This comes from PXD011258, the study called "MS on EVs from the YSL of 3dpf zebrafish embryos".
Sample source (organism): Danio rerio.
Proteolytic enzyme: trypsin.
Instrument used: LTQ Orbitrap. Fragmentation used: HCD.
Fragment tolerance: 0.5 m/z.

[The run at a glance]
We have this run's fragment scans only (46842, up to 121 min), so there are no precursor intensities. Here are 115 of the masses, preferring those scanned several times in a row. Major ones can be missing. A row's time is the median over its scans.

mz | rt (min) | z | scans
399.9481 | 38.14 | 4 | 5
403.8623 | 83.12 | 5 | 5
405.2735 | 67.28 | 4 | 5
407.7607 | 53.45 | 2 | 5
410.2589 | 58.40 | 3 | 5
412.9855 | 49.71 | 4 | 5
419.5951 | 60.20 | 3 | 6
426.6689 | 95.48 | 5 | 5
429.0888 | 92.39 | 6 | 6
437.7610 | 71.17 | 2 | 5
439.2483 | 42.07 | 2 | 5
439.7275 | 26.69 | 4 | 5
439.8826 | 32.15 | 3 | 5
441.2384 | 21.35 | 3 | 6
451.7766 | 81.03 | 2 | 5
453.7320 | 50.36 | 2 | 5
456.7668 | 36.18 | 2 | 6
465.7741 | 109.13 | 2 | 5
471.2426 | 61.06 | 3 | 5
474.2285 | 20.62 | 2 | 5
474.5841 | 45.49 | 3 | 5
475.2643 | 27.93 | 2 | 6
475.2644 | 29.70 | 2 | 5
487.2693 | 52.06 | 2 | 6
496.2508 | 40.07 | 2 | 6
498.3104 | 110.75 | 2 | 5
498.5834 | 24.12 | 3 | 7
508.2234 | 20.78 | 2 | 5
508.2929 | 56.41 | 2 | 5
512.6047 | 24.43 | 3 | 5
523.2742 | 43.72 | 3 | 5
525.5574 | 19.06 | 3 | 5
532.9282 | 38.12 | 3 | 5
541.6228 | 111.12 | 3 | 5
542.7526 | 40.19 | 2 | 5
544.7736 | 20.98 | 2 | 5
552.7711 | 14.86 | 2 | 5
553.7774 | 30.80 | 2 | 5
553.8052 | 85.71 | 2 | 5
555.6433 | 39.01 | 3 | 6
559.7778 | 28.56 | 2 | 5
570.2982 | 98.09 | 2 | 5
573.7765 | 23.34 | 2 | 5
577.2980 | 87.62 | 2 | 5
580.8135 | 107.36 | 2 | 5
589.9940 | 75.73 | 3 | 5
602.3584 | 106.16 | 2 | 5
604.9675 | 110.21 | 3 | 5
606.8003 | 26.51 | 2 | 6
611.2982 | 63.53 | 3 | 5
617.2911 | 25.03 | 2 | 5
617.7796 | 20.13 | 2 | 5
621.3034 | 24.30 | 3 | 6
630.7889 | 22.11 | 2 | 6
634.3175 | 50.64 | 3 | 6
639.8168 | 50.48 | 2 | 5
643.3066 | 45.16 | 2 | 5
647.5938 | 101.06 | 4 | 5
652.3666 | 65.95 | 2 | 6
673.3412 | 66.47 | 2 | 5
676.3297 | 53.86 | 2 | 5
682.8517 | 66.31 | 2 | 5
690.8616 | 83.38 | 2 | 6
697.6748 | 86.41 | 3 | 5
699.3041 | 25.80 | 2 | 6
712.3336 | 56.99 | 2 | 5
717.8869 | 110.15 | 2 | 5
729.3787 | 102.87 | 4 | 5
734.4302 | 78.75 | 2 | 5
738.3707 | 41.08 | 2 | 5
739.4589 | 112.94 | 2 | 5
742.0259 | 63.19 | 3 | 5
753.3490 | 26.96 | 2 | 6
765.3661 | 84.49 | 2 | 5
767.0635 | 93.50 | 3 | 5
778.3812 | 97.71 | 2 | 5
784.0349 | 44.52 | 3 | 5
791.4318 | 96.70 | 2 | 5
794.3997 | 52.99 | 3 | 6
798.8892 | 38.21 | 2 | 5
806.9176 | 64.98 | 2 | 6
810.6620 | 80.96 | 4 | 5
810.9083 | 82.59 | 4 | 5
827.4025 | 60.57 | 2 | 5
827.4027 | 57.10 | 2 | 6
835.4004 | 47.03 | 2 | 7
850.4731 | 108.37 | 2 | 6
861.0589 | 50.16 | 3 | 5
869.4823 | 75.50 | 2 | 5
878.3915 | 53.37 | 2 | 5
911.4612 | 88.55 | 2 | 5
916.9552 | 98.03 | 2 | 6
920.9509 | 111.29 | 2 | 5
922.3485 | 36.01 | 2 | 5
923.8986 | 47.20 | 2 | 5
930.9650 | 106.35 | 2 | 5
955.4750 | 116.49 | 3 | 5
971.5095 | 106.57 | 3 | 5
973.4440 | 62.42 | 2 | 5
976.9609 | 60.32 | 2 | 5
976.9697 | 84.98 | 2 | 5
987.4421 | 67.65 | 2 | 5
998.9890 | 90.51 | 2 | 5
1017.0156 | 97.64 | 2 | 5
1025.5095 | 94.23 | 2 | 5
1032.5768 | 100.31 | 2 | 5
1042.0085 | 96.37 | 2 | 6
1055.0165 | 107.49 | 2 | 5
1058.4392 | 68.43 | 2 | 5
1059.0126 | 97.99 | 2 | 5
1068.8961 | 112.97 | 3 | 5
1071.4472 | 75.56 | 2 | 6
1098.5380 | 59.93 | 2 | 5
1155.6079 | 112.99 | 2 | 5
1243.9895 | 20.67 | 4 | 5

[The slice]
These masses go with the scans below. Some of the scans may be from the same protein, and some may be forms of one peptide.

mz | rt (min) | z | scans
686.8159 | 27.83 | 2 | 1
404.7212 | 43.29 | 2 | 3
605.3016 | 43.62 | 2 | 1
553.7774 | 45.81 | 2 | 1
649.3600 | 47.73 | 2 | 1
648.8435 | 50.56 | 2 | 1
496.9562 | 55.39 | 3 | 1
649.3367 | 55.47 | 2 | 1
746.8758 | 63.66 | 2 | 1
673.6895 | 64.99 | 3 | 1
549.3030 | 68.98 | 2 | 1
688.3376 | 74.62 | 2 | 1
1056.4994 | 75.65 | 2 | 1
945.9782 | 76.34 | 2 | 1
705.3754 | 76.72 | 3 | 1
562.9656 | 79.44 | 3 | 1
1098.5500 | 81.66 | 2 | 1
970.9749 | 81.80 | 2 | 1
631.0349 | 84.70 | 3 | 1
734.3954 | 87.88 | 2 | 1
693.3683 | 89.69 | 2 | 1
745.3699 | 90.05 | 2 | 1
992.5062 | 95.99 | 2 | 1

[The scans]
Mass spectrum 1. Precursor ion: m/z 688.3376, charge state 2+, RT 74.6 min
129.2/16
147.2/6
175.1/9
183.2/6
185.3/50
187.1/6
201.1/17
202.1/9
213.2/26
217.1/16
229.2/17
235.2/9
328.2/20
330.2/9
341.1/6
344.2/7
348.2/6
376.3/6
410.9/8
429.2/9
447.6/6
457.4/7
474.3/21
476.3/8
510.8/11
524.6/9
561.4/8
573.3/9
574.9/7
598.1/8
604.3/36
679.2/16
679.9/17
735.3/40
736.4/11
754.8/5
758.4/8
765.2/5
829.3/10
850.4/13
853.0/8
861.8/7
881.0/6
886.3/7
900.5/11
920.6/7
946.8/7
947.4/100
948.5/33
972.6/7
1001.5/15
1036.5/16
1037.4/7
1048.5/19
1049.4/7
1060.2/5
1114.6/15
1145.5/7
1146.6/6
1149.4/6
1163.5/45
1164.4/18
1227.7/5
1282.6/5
Sequence: VLDTPDMPANFR [99%]
Protein: Titin isoform X1 (ttn.2, A0AC58GHF7)
Peak assignments: y1 = 175.1, a2 = 185.3, b2 = 213.2, b3 = 328.2, b4 = 429.2, y8 2+ = 474.3, y9 2+ = 524.6, y10-H2O 2+ = 573.3, y5 = 604.3, precursor-H2O 2+ = 679.2, y6 = 735.3, y6 isotope = 736.4, y7 = 850.4, y8 = 947.4, y8 isotope = 948.5, b10-H2O = 1036.5, y9 = 1048.5, y9 isotope = 1049.4, y10-H2O = 1145.5, y10 = 1163.5, y10 isotope = 1164.4

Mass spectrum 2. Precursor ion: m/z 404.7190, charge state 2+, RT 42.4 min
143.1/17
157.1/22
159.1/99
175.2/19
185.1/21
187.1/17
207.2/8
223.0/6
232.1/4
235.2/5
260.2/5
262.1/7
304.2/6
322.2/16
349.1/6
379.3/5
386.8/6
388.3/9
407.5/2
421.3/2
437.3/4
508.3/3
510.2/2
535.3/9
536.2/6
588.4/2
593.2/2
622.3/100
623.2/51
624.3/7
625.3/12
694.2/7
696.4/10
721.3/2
Sequence: SVSFNVR [80%]
Protein: Titin isoform X1 (ttn.2, A0AC58GHF7), if the peptide is right
Peak assignments: y1-H2O = 157.1, a2 = 159.1, y1 = 175.2, b2 = 187.1, y3 = 388.3, b4 = 421.3, y4 or b5 = 535.3, y5 = 622.3, y5 isotope = 623.2, y6 = 721.3

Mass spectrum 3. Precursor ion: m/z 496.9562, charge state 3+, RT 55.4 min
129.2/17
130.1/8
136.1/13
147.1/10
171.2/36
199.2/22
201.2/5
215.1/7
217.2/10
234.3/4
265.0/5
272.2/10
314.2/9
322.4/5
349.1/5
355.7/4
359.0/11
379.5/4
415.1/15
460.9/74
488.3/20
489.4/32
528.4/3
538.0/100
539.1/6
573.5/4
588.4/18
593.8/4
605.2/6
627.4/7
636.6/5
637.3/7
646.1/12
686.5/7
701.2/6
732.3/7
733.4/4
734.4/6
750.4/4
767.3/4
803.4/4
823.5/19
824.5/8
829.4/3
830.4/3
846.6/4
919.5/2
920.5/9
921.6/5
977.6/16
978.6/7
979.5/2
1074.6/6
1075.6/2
Sequence: VVDTPGPPVNLKPR [99%]
Protein: Titin isoform X1 (ttn.2, A0AC58GHF7)
Peak assignments: a2 = 171.2, b2 = 199.2, y2 = 272.2, b3 or y5 2+ = 314.2, y10 3+ = 359.0, b4 = 415.1, y8 2+ = 460.9, y9 2+ = 489.4, y10 2+ = 538.0, y11 2+ = 588.4, y5 = 627.4, y12 2+ = 646.1, y13-H2O 2+ = 686.5, y7 = 823.5, y7 isotope = 824.5, y8 = 920.5, y8 isotope = 921.6, y9 = 977.6, y9 isotope = 978.6, y10 = 1074.6, y10 isotope = 1075.6

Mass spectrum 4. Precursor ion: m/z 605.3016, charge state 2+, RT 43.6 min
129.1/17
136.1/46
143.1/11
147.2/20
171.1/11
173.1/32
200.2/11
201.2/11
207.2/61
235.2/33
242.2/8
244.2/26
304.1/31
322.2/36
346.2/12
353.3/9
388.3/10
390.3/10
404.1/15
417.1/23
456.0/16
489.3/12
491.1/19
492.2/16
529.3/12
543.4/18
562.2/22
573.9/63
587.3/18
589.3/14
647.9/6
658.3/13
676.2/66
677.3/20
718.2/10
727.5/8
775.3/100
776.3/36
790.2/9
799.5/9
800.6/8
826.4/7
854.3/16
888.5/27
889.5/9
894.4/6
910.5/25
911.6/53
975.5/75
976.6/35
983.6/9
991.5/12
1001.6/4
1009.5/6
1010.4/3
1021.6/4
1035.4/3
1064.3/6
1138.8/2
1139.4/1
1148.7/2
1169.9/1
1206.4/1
Sequence: AYSIVNASC[+57.0215]PK [99%]
Protein: Titin isoform X1 (ttn.2, A0AC58GHF7)
Peak assignments: y1-H2O = 129.1, immonium Y = 136.1, y1 = 147.2, a2 = 207.2, b2 = 235.2, y2 = 244.2, b3-H2O = 304.1, b3 = 322.2, y7 2+ = 388.3, y3 = 404.1, b4-H2O = 417.1, y4 = 491.1, y5 = 562.2, y6-H2O = 658.3, y6 = 676.2, y6 isotope = 677.3, y7 = 775.3, y7 isotope = 776.3, y8 = 888.5, y8 isotope = 889.5, y9 = 975.5, y9 isotope = 976.6, a10 = 1035.4

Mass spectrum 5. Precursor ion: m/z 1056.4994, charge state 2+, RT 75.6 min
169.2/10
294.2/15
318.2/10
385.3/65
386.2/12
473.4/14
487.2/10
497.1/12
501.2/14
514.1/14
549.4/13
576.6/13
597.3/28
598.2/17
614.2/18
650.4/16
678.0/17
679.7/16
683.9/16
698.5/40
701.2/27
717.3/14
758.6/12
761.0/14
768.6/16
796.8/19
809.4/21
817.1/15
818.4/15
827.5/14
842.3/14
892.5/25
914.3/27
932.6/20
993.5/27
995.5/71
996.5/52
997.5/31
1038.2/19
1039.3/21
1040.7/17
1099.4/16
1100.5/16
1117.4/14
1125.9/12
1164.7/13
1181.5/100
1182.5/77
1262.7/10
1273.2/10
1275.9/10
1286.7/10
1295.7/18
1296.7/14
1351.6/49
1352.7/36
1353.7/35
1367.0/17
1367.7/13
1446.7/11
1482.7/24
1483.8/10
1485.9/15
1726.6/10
Sequence: VSAENEMGIGEPAETPDPIR [99%]
Protein: Titin isoform X1 (ttn.2, A0AC58GHF7)
Peak assignments: b2-H2O = 169.2, y3 = 385.3, y3 isotope = 386.2, b5 = 501.2, y5 = 597.3, y6 = 698.5, y7-H2O = 809.4, b8 = 818.4, y7 = 827.5, b9-NH3 = 914.3, y9 = 995.5, y9 isotope = 996.5, b11-H2O = 1099.4, b11 = 1117.4, y11 = 1181.5, y11 isotope = 1182.5, y13 = 1351.6, y13 isotope = 1352.7, y14 = 1482.7, y14 isotope = 1483.8

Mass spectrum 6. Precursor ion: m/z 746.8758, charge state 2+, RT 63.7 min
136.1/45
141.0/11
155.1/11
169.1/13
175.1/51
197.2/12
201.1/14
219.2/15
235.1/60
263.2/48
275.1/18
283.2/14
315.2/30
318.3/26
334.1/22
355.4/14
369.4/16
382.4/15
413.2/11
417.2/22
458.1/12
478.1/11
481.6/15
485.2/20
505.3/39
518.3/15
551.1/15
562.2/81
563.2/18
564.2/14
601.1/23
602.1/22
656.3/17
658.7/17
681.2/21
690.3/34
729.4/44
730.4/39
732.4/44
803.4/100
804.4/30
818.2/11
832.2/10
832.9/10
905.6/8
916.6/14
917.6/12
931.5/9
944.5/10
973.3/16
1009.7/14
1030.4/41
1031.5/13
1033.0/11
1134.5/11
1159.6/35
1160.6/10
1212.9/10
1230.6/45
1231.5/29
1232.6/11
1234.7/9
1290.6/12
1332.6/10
Sequence: VYAENIAGIGPC[+57.0215]TK [99%]
Protein: Titin isoform X1 (ttn.2, A0AC58GHF7)
Peak assignments: immonium Y = 136.1, a2 = 235.1, b2 = 263.2, b3 = 334.1, y4 = 505.3, y5 = 562.2, y5 isotope = 563.2, b6 = 690.3, y7 = 732.4, y8 = 803.4, y8 isotope = 804.4, y9 = 916.6, b9 = 931.5, y10 = 1030.4, y10 isotope = 1031.5, y11 = 1159.6, y11 isotope = 1160.6, y12 = 1230.6, y12 isotope = 1231.5

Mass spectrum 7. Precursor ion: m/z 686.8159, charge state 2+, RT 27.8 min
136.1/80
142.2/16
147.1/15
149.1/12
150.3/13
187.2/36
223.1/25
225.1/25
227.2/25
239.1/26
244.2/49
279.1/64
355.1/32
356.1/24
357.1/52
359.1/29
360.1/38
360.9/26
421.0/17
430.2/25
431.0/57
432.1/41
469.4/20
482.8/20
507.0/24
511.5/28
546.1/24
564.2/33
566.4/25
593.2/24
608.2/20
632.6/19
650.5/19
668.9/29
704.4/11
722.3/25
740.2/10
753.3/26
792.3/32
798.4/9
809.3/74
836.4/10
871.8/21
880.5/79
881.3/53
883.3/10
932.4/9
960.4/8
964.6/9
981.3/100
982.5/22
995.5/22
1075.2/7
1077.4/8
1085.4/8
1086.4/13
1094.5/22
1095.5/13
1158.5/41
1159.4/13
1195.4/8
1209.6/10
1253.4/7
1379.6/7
Sequence: YDITASNSN[+0.9840]GTTK [85%]
Protein: Titin isoform X1 (ttn.2, A0AC58GHF7)
Peak assignments: y1 = 147.1, b2 = 279.1, b5 = 564.2, y6 = 608.2, y7-H2O = 704.4, y7 = 722.3, y8 = 809.3, y9 = 880.5, y9 isotope = 881.3, y10 = 981.3, y11-NH3 = 1077.4, y11 = 1094.5, y11 isotope = 1095.5, y12 = 1209.6

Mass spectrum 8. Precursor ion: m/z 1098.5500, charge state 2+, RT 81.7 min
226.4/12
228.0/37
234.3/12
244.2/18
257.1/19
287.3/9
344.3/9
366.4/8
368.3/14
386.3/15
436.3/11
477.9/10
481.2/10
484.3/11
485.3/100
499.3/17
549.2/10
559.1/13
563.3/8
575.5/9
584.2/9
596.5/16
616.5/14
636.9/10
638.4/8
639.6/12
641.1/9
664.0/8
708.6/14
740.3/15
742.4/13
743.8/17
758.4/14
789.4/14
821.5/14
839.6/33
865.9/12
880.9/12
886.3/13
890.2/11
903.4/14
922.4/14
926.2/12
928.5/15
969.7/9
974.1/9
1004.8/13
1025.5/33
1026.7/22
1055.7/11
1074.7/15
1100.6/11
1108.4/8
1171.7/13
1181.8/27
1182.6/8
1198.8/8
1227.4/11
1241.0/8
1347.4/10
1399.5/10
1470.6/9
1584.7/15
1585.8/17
Sequence: INISALNC[+57.0215]EGVGEPASVPGSPK [99%]
Protein: Titin isoform X1 (ttn.2, A0AC58GHF7)
Peak assignments: b2 = 228.0, y2 = 244.2, b5-H2O = 481.2, y5 = 485.3, b5 = 499.3, y6 = 584.2, b7-H2O = 708.6, y8 = 742.4, y9-H2O = 821.5, y9 = 839.6, b8 = 886.3, y19 2+ = 928.5, y11 = 1025.5, b10-NH3 = 1055.7, b11 = 1171.7, y13 = 1181.8, y15 = 1470.6, y16 = 1584.7, y16 isotope = 1585.8

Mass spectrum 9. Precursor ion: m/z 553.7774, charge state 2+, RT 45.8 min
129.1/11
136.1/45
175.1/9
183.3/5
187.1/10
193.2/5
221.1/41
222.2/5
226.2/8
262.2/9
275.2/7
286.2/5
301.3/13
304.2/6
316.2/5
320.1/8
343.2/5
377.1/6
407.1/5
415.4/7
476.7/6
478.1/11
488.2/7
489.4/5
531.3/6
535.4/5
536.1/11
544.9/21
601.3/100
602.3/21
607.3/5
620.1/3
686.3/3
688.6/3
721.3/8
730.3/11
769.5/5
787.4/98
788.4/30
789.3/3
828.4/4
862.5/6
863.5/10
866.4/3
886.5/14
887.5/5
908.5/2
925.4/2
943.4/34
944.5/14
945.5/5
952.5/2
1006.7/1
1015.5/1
Sequence: YGVGEPLESR [99%]
Protein: Titin isoform X1 (ttn.2, A0AC58GHF7)
Peak assignments: y1 = 175.1, a2 = 193.2, b2 = 221.1, y2 = 262.2, y5 2+ = 301.3, b3 = 320.1, b4 = 377.1, a5 = 478.1, b5-H2O = 488.2, precursor-H2O 2+ = 544.9, y5 = 601.3, y5 isotope = 602.3, y6 = 730.3, y7-H2O = 769.5, y7 = 787.4, y7 isotope = 788.4, b8-NH3 = 828.4, y8 = 886.5, y8 isotope = 887.5, y9-H2O = 925.4, y9 = 943.4, y9 isotope = 944.5

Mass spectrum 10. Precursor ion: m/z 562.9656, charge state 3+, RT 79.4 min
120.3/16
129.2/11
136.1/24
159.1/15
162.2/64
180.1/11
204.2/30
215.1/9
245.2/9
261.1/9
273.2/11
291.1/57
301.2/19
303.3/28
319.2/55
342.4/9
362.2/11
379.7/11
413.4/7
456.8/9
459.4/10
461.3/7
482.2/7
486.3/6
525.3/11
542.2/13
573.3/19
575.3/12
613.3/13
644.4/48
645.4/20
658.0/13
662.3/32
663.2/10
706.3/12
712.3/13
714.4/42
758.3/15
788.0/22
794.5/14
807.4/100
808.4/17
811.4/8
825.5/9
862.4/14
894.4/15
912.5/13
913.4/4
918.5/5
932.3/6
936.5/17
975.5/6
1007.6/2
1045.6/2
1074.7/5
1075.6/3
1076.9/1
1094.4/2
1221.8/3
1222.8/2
Sequence: VDGGHFVLSLSNVGGTK [99%]
Protein: Titin isoform X1 (ttn.2, A0AC58GHF7)
Peak assignments: immonium F = 120.3, y1-H2O = 129.2, b2 = 215.1, a4 = 301.2, y4 = 362.2, b8 2+ = 413.4, b9 2+ = 456.8, y5 = 461.3, y6 = 575.3, b6 = 613.3, y7-H2O = 644.4, y7-H2O isotope = 645.4, y7 = 662.3, b7 = 712.3, y8-NH3 = 758.3, y16 2+ = 794.5, b8-H2O = 807.4, b8-H2O isotope = 808.4, b8 = 825.5, y9 = 862.4, b9-H2O = 894.4, b9 = 912.5, b9 isotope = 913.4, y10 = 975.5, y11 = 1074.7, y11 isotope = 1075.6, y12 = 1221.8, y12 isotope = 1222.8

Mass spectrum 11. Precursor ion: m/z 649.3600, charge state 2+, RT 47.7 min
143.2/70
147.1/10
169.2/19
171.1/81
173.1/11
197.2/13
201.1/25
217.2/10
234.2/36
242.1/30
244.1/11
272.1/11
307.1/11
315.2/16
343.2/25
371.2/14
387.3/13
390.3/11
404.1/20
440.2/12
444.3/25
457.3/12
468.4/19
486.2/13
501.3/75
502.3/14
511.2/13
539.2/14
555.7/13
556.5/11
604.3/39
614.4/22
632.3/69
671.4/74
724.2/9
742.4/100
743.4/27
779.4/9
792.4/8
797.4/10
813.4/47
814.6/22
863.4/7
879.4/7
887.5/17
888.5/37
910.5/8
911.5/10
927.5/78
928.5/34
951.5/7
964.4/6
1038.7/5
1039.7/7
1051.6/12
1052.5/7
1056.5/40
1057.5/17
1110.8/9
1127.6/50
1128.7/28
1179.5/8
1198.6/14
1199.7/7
Sequence: VAAENAAGIGPISK [99%]
Protein: Titin isoform X1 (ttn.2, A0AC58GHF7)
Peak assignments: a2 = 143.2, y1 = 147.1, b2 = 171.1, y2-NH3 = 217.2, y2 = 234.2, b3 = 242.1, a4 = 343.2, b4 = 371.2, y4 = 444.3, a5 = 457.3, y5 = 501.3, y5 isotope = 502.3, b6-NH3 = 539.2, y6 = 614.4, y7 = 671.4, y8 = 742.4, y8 isotope = 743.4, b9-H2O = 779.4, b9 = 797.4, y9 = 813.4, y9 isotope = 814.6, y10-NH3 = 910.5, y10 = 927.5, y10 isotope = 928.5, b11 = 951.5, y11-H2O = 1038.7, y11-NH3 = 1039.7, y11 = 1056.5, y11 isotope = 1057.5, y12 = 1127.6, y12 isotope = 1128.7, y13 = 1198.6, y13 isotope = 1199.7

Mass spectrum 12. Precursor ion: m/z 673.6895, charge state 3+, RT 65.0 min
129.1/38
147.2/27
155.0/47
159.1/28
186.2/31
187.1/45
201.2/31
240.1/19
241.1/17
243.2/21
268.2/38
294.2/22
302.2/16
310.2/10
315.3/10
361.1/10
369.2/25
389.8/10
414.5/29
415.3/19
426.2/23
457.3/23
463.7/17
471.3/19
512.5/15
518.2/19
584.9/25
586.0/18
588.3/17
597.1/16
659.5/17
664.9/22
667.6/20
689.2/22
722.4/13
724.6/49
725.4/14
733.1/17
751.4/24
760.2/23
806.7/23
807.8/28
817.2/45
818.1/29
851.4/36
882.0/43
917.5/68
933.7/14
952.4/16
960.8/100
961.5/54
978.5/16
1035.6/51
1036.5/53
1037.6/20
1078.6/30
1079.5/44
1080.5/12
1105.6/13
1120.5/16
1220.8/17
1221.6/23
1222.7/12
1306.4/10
Sequence: VSAENAAGVGKPSPPTVYFK [99%]
Protein: Titin isoform X1 (ttn.2, A0AC58GHF7)
Peak assignments: y1-H2O = 129.1, y1 = 147.2, a2 = 159.1, b2 = 187.1, b3-H2O = 240.1, y2 = 294.2, b4-H2O = 369.2, y3 = 457.3, b13 2+ = 584.9, y17 3+ = 588.3, y13 2+ = 689.2, y14 2+ = 724.6, y15 2+ = 760.2, y16 2+ = 817.2, y7 = 851.4, y18 2+ = 917.5, y19 2+ = 960.8, y9 = 1035.6, y11 = 1220.8

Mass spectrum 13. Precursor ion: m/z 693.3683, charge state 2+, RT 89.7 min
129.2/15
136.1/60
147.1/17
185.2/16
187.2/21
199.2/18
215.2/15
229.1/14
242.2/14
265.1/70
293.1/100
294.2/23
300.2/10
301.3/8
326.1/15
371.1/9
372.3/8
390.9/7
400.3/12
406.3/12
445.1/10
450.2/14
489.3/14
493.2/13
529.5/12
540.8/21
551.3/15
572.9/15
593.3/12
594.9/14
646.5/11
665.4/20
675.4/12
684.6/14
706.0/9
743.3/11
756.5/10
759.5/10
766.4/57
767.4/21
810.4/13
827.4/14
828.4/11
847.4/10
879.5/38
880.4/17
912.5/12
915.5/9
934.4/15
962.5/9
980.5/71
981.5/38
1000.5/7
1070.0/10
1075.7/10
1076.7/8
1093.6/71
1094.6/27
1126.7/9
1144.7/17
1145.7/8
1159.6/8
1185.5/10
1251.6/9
Sequence: YEITLTNTFGVK [99%]
Protein: Titin isoform X1 (ttn.2, A0AC58GHF7)
Peak assignments: y1-H2O = 129.2, y1 = 147.1, y2-NH3 = 229.1, a2 = 265.1, b2 = 293.1, y4 = 450.2, b4-H2O = 489.3, y5 = 551.3, y6 = 665.4, precursor-H2O 2+ = 684.6, y7 = 766.4, y7 isotope = 767.4, y8 = 879.5, y8 isotope = 880.4, y9-H2O = 962.5, y9 = 980.5, y9 isotope = 981.5, y10 = 1093.6, y10 isotope = 1094.6

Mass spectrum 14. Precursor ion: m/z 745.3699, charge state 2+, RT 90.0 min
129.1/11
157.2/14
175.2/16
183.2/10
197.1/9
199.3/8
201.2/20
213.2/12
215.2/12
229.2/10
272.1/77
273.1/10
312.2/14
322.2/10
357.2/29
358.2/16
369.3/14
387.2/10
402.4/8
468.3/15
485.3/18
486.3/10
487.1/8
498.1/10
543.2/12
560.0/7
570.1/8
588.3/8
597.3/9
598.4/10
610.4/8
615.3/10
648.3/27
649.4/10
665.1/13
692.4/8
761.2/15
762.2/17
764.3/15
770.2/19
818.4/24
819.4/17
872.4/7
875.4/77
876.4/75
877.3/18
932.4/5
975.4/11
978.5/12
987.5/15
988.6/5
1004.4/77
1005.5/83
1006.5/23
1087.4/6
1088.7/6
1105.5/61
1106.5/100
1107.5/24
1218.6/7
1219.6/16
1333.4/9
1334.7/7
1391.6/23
Sequence: VGDLTEGGIYYFR [99%]
Protein: Titin isoform X1 (ttn.2, A0AC58GHF7)
Peak assignments: a2 = 129.1, b2 or y1-H2O = 157.2, y1 = 175.2, b3 = 272.1, y2 = 322.2, a4 = 357.2, b5-H2O = 468.3, y3 = 485.3, b6-H2O = 597.3, b6 = 615.3, y4 = 648.3, y4 isotope = 649.4, y5 = 761.2, y6 = 818.4, y7 = 875.4, b10-H2O or y8-NH3 = 987.5, y8 = 1004.4, b10 = 1005.5, b10 isotope = 1006.5, y9-H2O = 1087.4, y9 = 1105.5, y10 = 1218.6

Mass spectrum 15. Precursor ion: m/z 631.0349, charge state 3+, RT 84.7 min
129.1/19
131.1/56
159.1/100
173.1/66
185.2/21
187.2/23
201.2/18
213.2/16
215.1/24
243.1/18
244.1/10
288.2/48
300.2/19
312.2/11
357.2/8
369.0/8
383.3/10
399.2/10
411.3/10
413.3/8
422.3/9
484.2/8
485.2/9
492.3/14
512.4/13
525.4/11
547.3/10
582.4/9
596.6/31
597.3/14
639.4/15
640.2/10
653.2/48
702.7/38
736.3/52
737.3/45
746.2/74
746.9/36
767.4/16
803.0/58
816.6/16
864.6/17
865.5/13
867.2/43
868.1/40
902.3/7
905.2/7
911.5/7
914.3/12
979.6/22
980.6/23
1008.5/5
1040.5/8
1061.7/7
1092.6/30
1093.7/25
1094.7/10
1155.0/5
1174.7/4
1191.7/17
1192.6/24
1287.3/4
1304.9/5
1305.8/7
Sequence: SAEISVIVLDKPGPPGAIK [99%]
Protein: Titin isoform X1 (ttn.2, A0AC58GHF7)
Peak assignments: y1-H2O = 129.1, a2 = 131.1, b2 = 159.1, b4 2+ = 201.2, y2-NH3 or y5 2+ = 243.1, b3 = 288.2, y8 2+ = 369.0, y5 = 485.2, y11 2+ = 547.3, y6 = 582.4, y12 2+ = 596.6, y7 = 639.4, y13 2+ = 653.2, y14 2+ = 702.7, y8 = 736.3, y15 2+ = 746.2, y16 2+ = 803.0, b17 2+ = 816.6, y9 = 864.6, y17 2+ = 867.2, y10 = 979.6, y11 = 1092.6, y11 isotope = 1093.7, y12-NH3 = 1174.7, y12 = 1191.7, y13 = 1304.9

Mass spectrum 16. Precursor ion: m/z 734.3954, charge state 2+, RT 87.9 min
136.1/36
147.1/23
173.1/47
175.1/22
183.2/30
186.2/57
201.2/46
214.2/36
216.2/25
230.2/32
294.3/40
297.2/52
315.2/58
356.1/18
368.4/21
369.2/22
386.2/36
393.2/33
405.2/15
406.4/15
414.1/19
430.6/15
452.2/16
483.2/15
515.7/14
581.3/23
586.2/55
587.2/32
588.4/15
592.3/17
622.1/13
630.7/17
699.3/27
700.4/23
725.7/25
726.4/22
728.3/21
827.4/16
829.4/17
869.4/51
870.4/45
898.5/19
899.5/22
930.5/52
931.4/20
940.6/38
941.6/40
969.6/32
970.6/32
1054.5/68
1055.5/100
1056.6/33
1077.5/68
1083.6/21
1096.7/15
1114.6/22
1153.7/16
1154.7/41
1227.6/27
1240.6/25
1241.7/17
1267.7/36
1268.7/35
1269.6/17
Sequence: VTNVNAGLIYEFK [99%]
Protein: Titin isoform X1 (ttn.2, A0AC58GHF7)
Peak assignments: immonium Y = 136.1, y1 = 147.1, a2 = 173.1, b2-H2O = 183.2, b2 = 201.2, y2 = 294.3, b3-H2O = 297.2, b3 = 315.2, a4 = 386.2, y3-H2O = 405.2, b4 = 414.1, b6-H2O = 581.3, y4 = 586.2, y5 = 699.3, precursor-H2O 2+ = 725.7, y7 = 869.4, y8 = 940.6, y9 = 1054.5, y10 = 1153.7, y11 = 1267.7, y11 isotope = 1268.7

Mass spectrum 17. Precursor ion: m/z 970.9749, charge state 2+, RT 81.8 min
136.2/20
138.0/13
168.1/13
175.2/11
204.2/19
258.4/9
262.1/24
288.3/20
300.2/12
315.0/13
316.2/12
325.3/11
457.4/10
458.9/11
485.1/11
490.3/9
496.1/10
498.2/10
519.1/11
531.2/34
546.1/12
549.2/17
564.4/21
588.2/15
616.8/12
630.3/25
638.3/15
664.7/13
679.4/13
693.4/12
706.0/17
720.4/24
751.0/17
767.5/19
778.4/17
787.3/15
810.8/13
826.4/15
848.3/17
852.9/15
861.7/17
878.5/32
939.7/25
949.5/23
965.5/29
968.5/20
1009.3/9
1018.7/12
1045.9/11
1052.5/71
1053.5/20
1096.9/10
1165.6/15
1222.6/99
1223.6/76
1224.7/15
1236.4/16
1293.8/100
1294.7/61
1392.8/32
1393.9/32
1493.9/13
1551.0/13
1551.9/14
Sequence: TC[+57.0215]EGTVAGLSSGQEYLLR [99%]
Protein: Titin isoform X1 (ttn.2, A0AC58GHF7)
Peak assignments: immonium Y = 136.2, y1 = 175.2, b2 = 262.1, y2 = 288.3, b5-H2O = 531.2, b5 = 549.2, y4 = 564.4, b6-H2O = 630.3, y5 = 693.4, y7 = 878.5, y8 = 965.5, y9 = 1052.5, y9 isotope = 1053.5, y10 = 1165.6, y11 = 1222.6, y11 isotope = 1223.6, y12 = 1293.8, y12 isotope = 1294.7, y13 = 1392.8, y13 isotope = 1393.9, y14 = 1493.9

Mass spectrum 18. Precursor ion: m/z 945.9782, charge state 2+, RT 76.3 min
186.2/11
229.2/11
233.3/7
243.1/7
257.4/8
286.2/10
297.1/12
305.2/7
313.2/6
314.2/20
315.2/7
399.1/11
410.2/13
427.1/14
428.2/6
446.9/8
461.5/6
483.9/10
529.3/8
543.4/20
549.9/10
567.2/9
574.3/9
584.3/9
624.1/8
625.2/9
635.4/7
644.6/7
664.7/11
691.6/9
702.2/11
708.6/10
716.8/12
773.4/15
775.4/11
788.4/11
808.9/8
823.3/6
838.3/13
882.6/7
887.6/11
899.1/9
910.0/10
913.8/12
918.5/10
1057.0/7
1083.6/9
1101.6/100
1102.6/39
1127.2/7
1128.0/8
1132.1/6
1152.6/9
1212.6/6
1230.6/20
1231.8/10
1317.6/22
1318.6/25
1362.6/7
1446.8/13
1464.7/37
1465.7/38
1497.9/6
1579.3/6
Sequence: NAAGLFSEPSESTGPVTVK [99%]
Protein: Titin isoform X1 (ttn.2, A0AC58GHF7)
Peak assignments: b2 = 186.2, a3 or y2-NH3 = 229.2, a4 = 286.2, b4-NH3 = 297.1, b4 = 314.2, b5-NH3 = 410.2, b5 = 427.1, y5 = 543.4, b6 = 574.3, b8-NH3 = 773.4, y8 = 788.4, b9 = 887.6, y11-H2O = 1083.6, y11 = 1101.6, y11 isotope = 1102.6, y12-H2O = 1212.6, y12 = 1230.6, y12 isotope = 1231.8, y13 = 1317.6, y14-H2O = 1446.8, y14 = 1464.7, y14 isotope = 1465.7

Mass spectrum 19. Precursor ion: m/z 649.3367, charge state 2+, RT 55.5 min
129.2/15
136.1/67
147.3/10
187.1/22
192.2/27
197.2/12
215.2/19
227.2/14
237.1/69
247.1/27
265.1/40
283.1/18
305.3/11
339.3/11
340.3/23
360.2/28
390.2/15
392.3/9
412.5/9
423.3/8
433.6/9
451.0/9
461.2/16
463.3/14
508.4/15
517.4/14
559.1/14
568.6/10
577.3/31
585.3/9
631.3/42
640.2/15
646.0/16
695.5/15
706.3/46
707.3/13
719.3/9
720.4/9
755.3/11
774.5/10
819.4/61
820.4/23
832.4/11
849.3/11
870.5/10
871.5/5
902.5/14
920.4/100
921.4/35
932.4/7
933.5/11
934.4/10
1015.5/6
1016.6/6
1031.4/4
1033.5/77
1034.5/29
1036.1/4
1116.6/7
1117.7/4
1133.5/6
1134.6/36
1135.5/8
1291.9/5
Sequence: YTLTLENASGTK [99%]
Protein: Titin isoform X1 (ttn.2, A0AC58GHF7)
Peak assignments: a2 = 237.1, b2-H2O = 247.1, b2 = 265.1, y3 = 305.3, b3-H2O = 360.2, y4 = 392.3, b4-H2O = 461.2, y5 = 463.3, y10-H2O 2+ = 508.4, y10 2+ = 517.4, y6 = 577.3, precursor-H2O 2+ = 640.2, y7 = 706.3, y7 isotope = 707.3, y8 = 819.4, y8 isotope = 820.4, y9 = 920.4, y9 isotope = 921.4, y10-H2O = 1015.5, y10-NH3 = 1016.6, y10 = 1033.5, y10 isotope = 1034.5, y11-H2O = 1116.6, y11-H2O isotope = 1117.7, b11-H2O = 1133.5, y11 = 1134.6, y11 isotope = 1135.5

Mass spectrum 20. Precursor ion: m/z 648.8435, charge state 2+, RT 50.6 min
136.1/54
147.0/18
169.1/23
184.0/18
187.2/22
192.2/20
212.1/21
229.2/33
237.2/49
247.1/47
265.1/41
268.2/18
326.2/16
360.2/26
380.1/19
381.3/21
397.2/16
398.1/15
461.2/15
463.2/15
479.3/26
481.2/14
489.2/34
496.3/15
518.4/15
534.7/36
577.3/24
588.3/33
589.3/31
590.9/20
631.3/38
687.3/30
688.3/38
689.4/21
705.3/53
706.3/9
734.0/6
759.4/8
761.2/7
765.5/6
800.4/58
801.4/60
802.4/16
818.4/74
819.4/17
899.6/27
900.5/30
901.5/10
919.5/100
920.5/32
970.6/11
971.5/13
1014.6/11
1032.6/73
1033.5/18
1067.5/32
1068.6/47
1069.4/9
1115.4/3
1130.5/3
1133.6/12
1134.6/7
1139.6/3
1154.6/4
Sequence: YTLTLQNSAGTK [99%]
Protein: Titin isoform X1 (ttn.2, A0AC58GHF7)
Peak assignments: y1 = 147.0, a2 = 237.2, b2-H2O = 247.1, b2 = 265.1, b3-H2O = 360.2, b4-H2O = 461.2, y5 = 463.2, b4 = 479.3, y6 = 577.3, y7 = 705.3, y7 isotope = 706.3, y8 = 818.4, y8 isotope = 819.4, y9 = 919.5, y9 isotope = 920.5, y10-H2O = 1014.6, y10 = 1032.6, y10 isotope = 1033.5, y11-H2O = 1115.4, y11 = 1133.6, y11 isotope = 1134.6

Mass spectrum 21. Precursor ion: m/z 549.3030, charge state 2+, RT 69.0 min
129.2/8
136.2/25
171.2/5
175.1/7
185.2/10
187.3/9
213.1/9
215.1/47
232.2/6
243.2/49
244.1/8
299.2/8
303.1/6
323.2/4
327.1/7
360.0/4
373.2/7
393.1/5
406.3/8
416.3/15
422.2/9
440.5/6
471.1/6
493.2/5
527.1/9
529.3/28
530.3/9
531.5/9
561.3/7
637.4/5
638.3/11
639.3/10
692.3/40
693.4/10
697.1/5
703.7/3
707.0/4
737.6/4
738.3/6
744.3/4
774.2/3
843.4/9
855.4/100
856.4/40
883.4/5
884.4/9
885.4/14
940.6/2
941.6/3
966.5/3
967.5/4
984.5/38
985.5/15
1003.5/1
Sequence: IEYYIIQR [99%]
Protein: Titin isoform X1 (ttn.2, A0AC58GHF7)
Peak assignments: immonium Y = 136.2, y1 = 175.1, a2 = 215.1, b2 = 243.2, y2 = 303.1, b3 = 406.3, y3 = 416.3, y4 = 529.3, y4 isotope = 530.3, y5 = 692.3, y5 isotope = 693.4, y6 = 855.4, y6 isotope = 856.4, y7-H2O = 966.5, y7-NH3 = 967.5, y7 = 984.5, y7 isotope = 985.5

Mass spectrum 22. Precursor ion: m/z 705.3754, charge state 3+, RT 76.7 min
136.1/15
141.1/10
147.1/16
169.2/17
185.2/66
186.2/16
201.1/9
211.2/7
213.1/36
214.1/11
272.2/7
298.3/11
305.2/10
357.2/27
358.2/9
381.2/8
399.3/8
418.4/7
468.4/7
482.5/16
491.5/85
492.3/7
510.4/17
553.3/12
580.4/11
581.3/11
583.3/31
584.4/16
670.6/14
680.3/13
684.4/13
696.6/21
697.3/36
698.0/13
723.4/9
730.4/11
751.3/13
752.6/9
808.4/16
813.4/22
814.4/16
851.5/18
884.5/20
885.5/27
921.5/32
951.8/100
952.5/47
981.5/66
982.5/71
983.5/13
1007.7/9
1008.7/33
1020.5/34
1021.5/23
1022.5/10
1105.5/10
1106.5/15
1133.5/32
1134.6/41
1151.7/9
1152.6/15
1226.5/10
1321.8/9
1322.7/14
Sequence: VLAENEHGIGLPAETPEPLK [99%]
Protein: Titin isoform X1 (ttn.2, A0AC58GHF7)
Peak assignments: y1 = 147.1, a2 = 185.2, b2 = 213.1, y3 = 357.2, y3 isotope = 358.2, y4-H2O = 468.4, y9 2+ = 491.5, y5 = 583.3, y6 = 684.4, y14 2+ = 730.4, y7 = 813.4, y16 2+ = 851.5, y8 = 884.5, y18 2+ = 951.8, y9 = 981.5, b10 = 1020.5, b10 isotope = 1021.5, b11 = 1133.5, y11-NH3 = 1134.6, y11 = 1151.7, y13 = 1321.8

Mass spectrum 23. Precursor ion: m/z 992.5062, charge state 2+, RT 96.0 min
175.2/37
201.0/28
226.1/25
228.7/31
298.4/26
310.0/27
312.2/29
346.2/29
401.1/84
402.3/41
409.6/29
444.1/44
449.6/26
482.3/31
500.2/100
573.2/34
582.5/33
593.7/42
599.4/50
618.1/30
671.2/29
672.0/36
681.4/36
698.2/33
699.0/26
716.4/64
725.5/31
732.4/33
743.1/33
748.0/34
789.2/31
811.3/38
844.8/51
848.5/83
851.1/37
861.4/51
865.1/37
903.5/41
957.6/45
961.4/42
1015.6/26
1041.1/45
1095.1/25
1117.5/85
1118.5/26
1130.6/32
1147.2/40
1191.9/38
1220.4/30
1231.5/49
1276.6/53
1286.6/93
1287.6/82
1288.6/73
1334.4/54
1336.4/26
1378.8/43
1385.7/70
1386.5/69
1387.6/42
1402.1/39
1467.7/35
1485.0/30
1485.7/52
Sequence: VTEAVVVGLTQGEEYSFR [90%]
Protein: Titin isoform X1 (ttn.2, A0AC58GHF7)
Peak assignments: y1 = 175.2, b2 = 201.0, b3-H2O = 312.2, b4 = 401.1, b5-H2O = 482.3, b5 = 500.2, b6 = 599.4, y13 2+ = 743.1, y8 = 1015.6, y11 = 1286.6, y11 isotope = 1287.6, y12 = 1385.7, y12 isotope = 1386.5

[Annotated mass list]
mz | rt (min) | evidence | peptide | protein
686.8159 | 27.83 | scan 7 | YDITASNSN[+0.9840]GTTK | ttn.2
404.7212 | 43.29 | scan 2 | SVSFNVR (uncertain) | ttn.2, if the peptide is right
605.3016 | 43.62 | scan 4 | AYSIVNASC[+57.0215]PK | ttn.2
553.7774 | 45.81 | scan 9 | YGVGEPLESR | ttn.2
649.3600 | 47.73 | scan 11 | VAAENAAGIGPISK | ttn.2
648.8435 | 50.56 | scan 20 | YTLTLQNSAGTK | ttn.2
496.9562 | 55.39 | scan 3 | VVDTPGPPVNLKPR | ttn.2
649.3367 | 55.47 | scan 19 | YTLTLENASGTK | ttn.2
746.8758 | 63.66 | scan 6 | VYAENIAGIGPC[+57.0215]TK | ttn.2
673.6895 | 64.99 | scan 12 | VSAENAAGVGKPSPPTVYFK | ttn.2
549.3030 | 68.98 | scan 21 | IEYYIIQR | ttn.2
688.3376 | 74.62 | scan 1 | VLDTPDMPANFR | ttn.2
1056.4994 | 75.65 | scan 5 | VSAENEMGIGEPAETPDPIR | ttn.2
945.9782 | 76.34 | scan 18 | NAAGLFSEPSESTGPVTVK | ttn.2
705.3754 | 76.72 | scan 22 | VLAENEHGIGLPAETPEPLK | ttn.2
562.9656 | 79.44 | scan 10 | VDGGHFVLSLSNVGGTK | ttn.2
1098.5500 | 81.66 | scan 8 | INISALNC[+57.0215]EGVGEPASVPGSPK | ttn.2
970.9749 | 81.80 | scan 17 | TC[+57.0215]EGTVAGLSSGQEYLLR | ttn.2
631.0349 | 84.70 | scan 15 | SAEISVIVLDKPGPPGAIK | ttn.2
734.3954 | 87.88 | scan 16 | VTNVNAGLIYEFK | ttn.2
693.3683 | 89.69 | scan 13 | YEITLTNTFGVK | ttn.2
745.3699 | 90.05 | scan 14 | VGDLTEGGIYYFR | ttn.2
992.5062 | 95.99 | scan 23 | VTEAVVVGLTQGEEYSFR | ttn.2

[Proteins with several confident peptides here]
- Scans 1, 3, 4, 5, 6, 7, 8, 9, 10, 11, 12, 13, 14, 15, 16, 17, 18, 19, 20, 21, 22 and 23: 22 peptides of Titin isoform X1 (ttn.2, A0AC58GHF7). These scans cover residues 19563-19576, 19640-19659, 20286-20293, 20528-20549, 20696-20706, 20802-20819, 21510-21529, 21710-21721, 21729-21740, 21805-21824, 22497-22506, 22791-22802, 22874-22886, 22965-22982, 23472-23488, 24163-24193, 24359-24372, 24461-24479, 25245-25257 and 25429-25455 of its 31820 residues. Scan 2 may belong here too.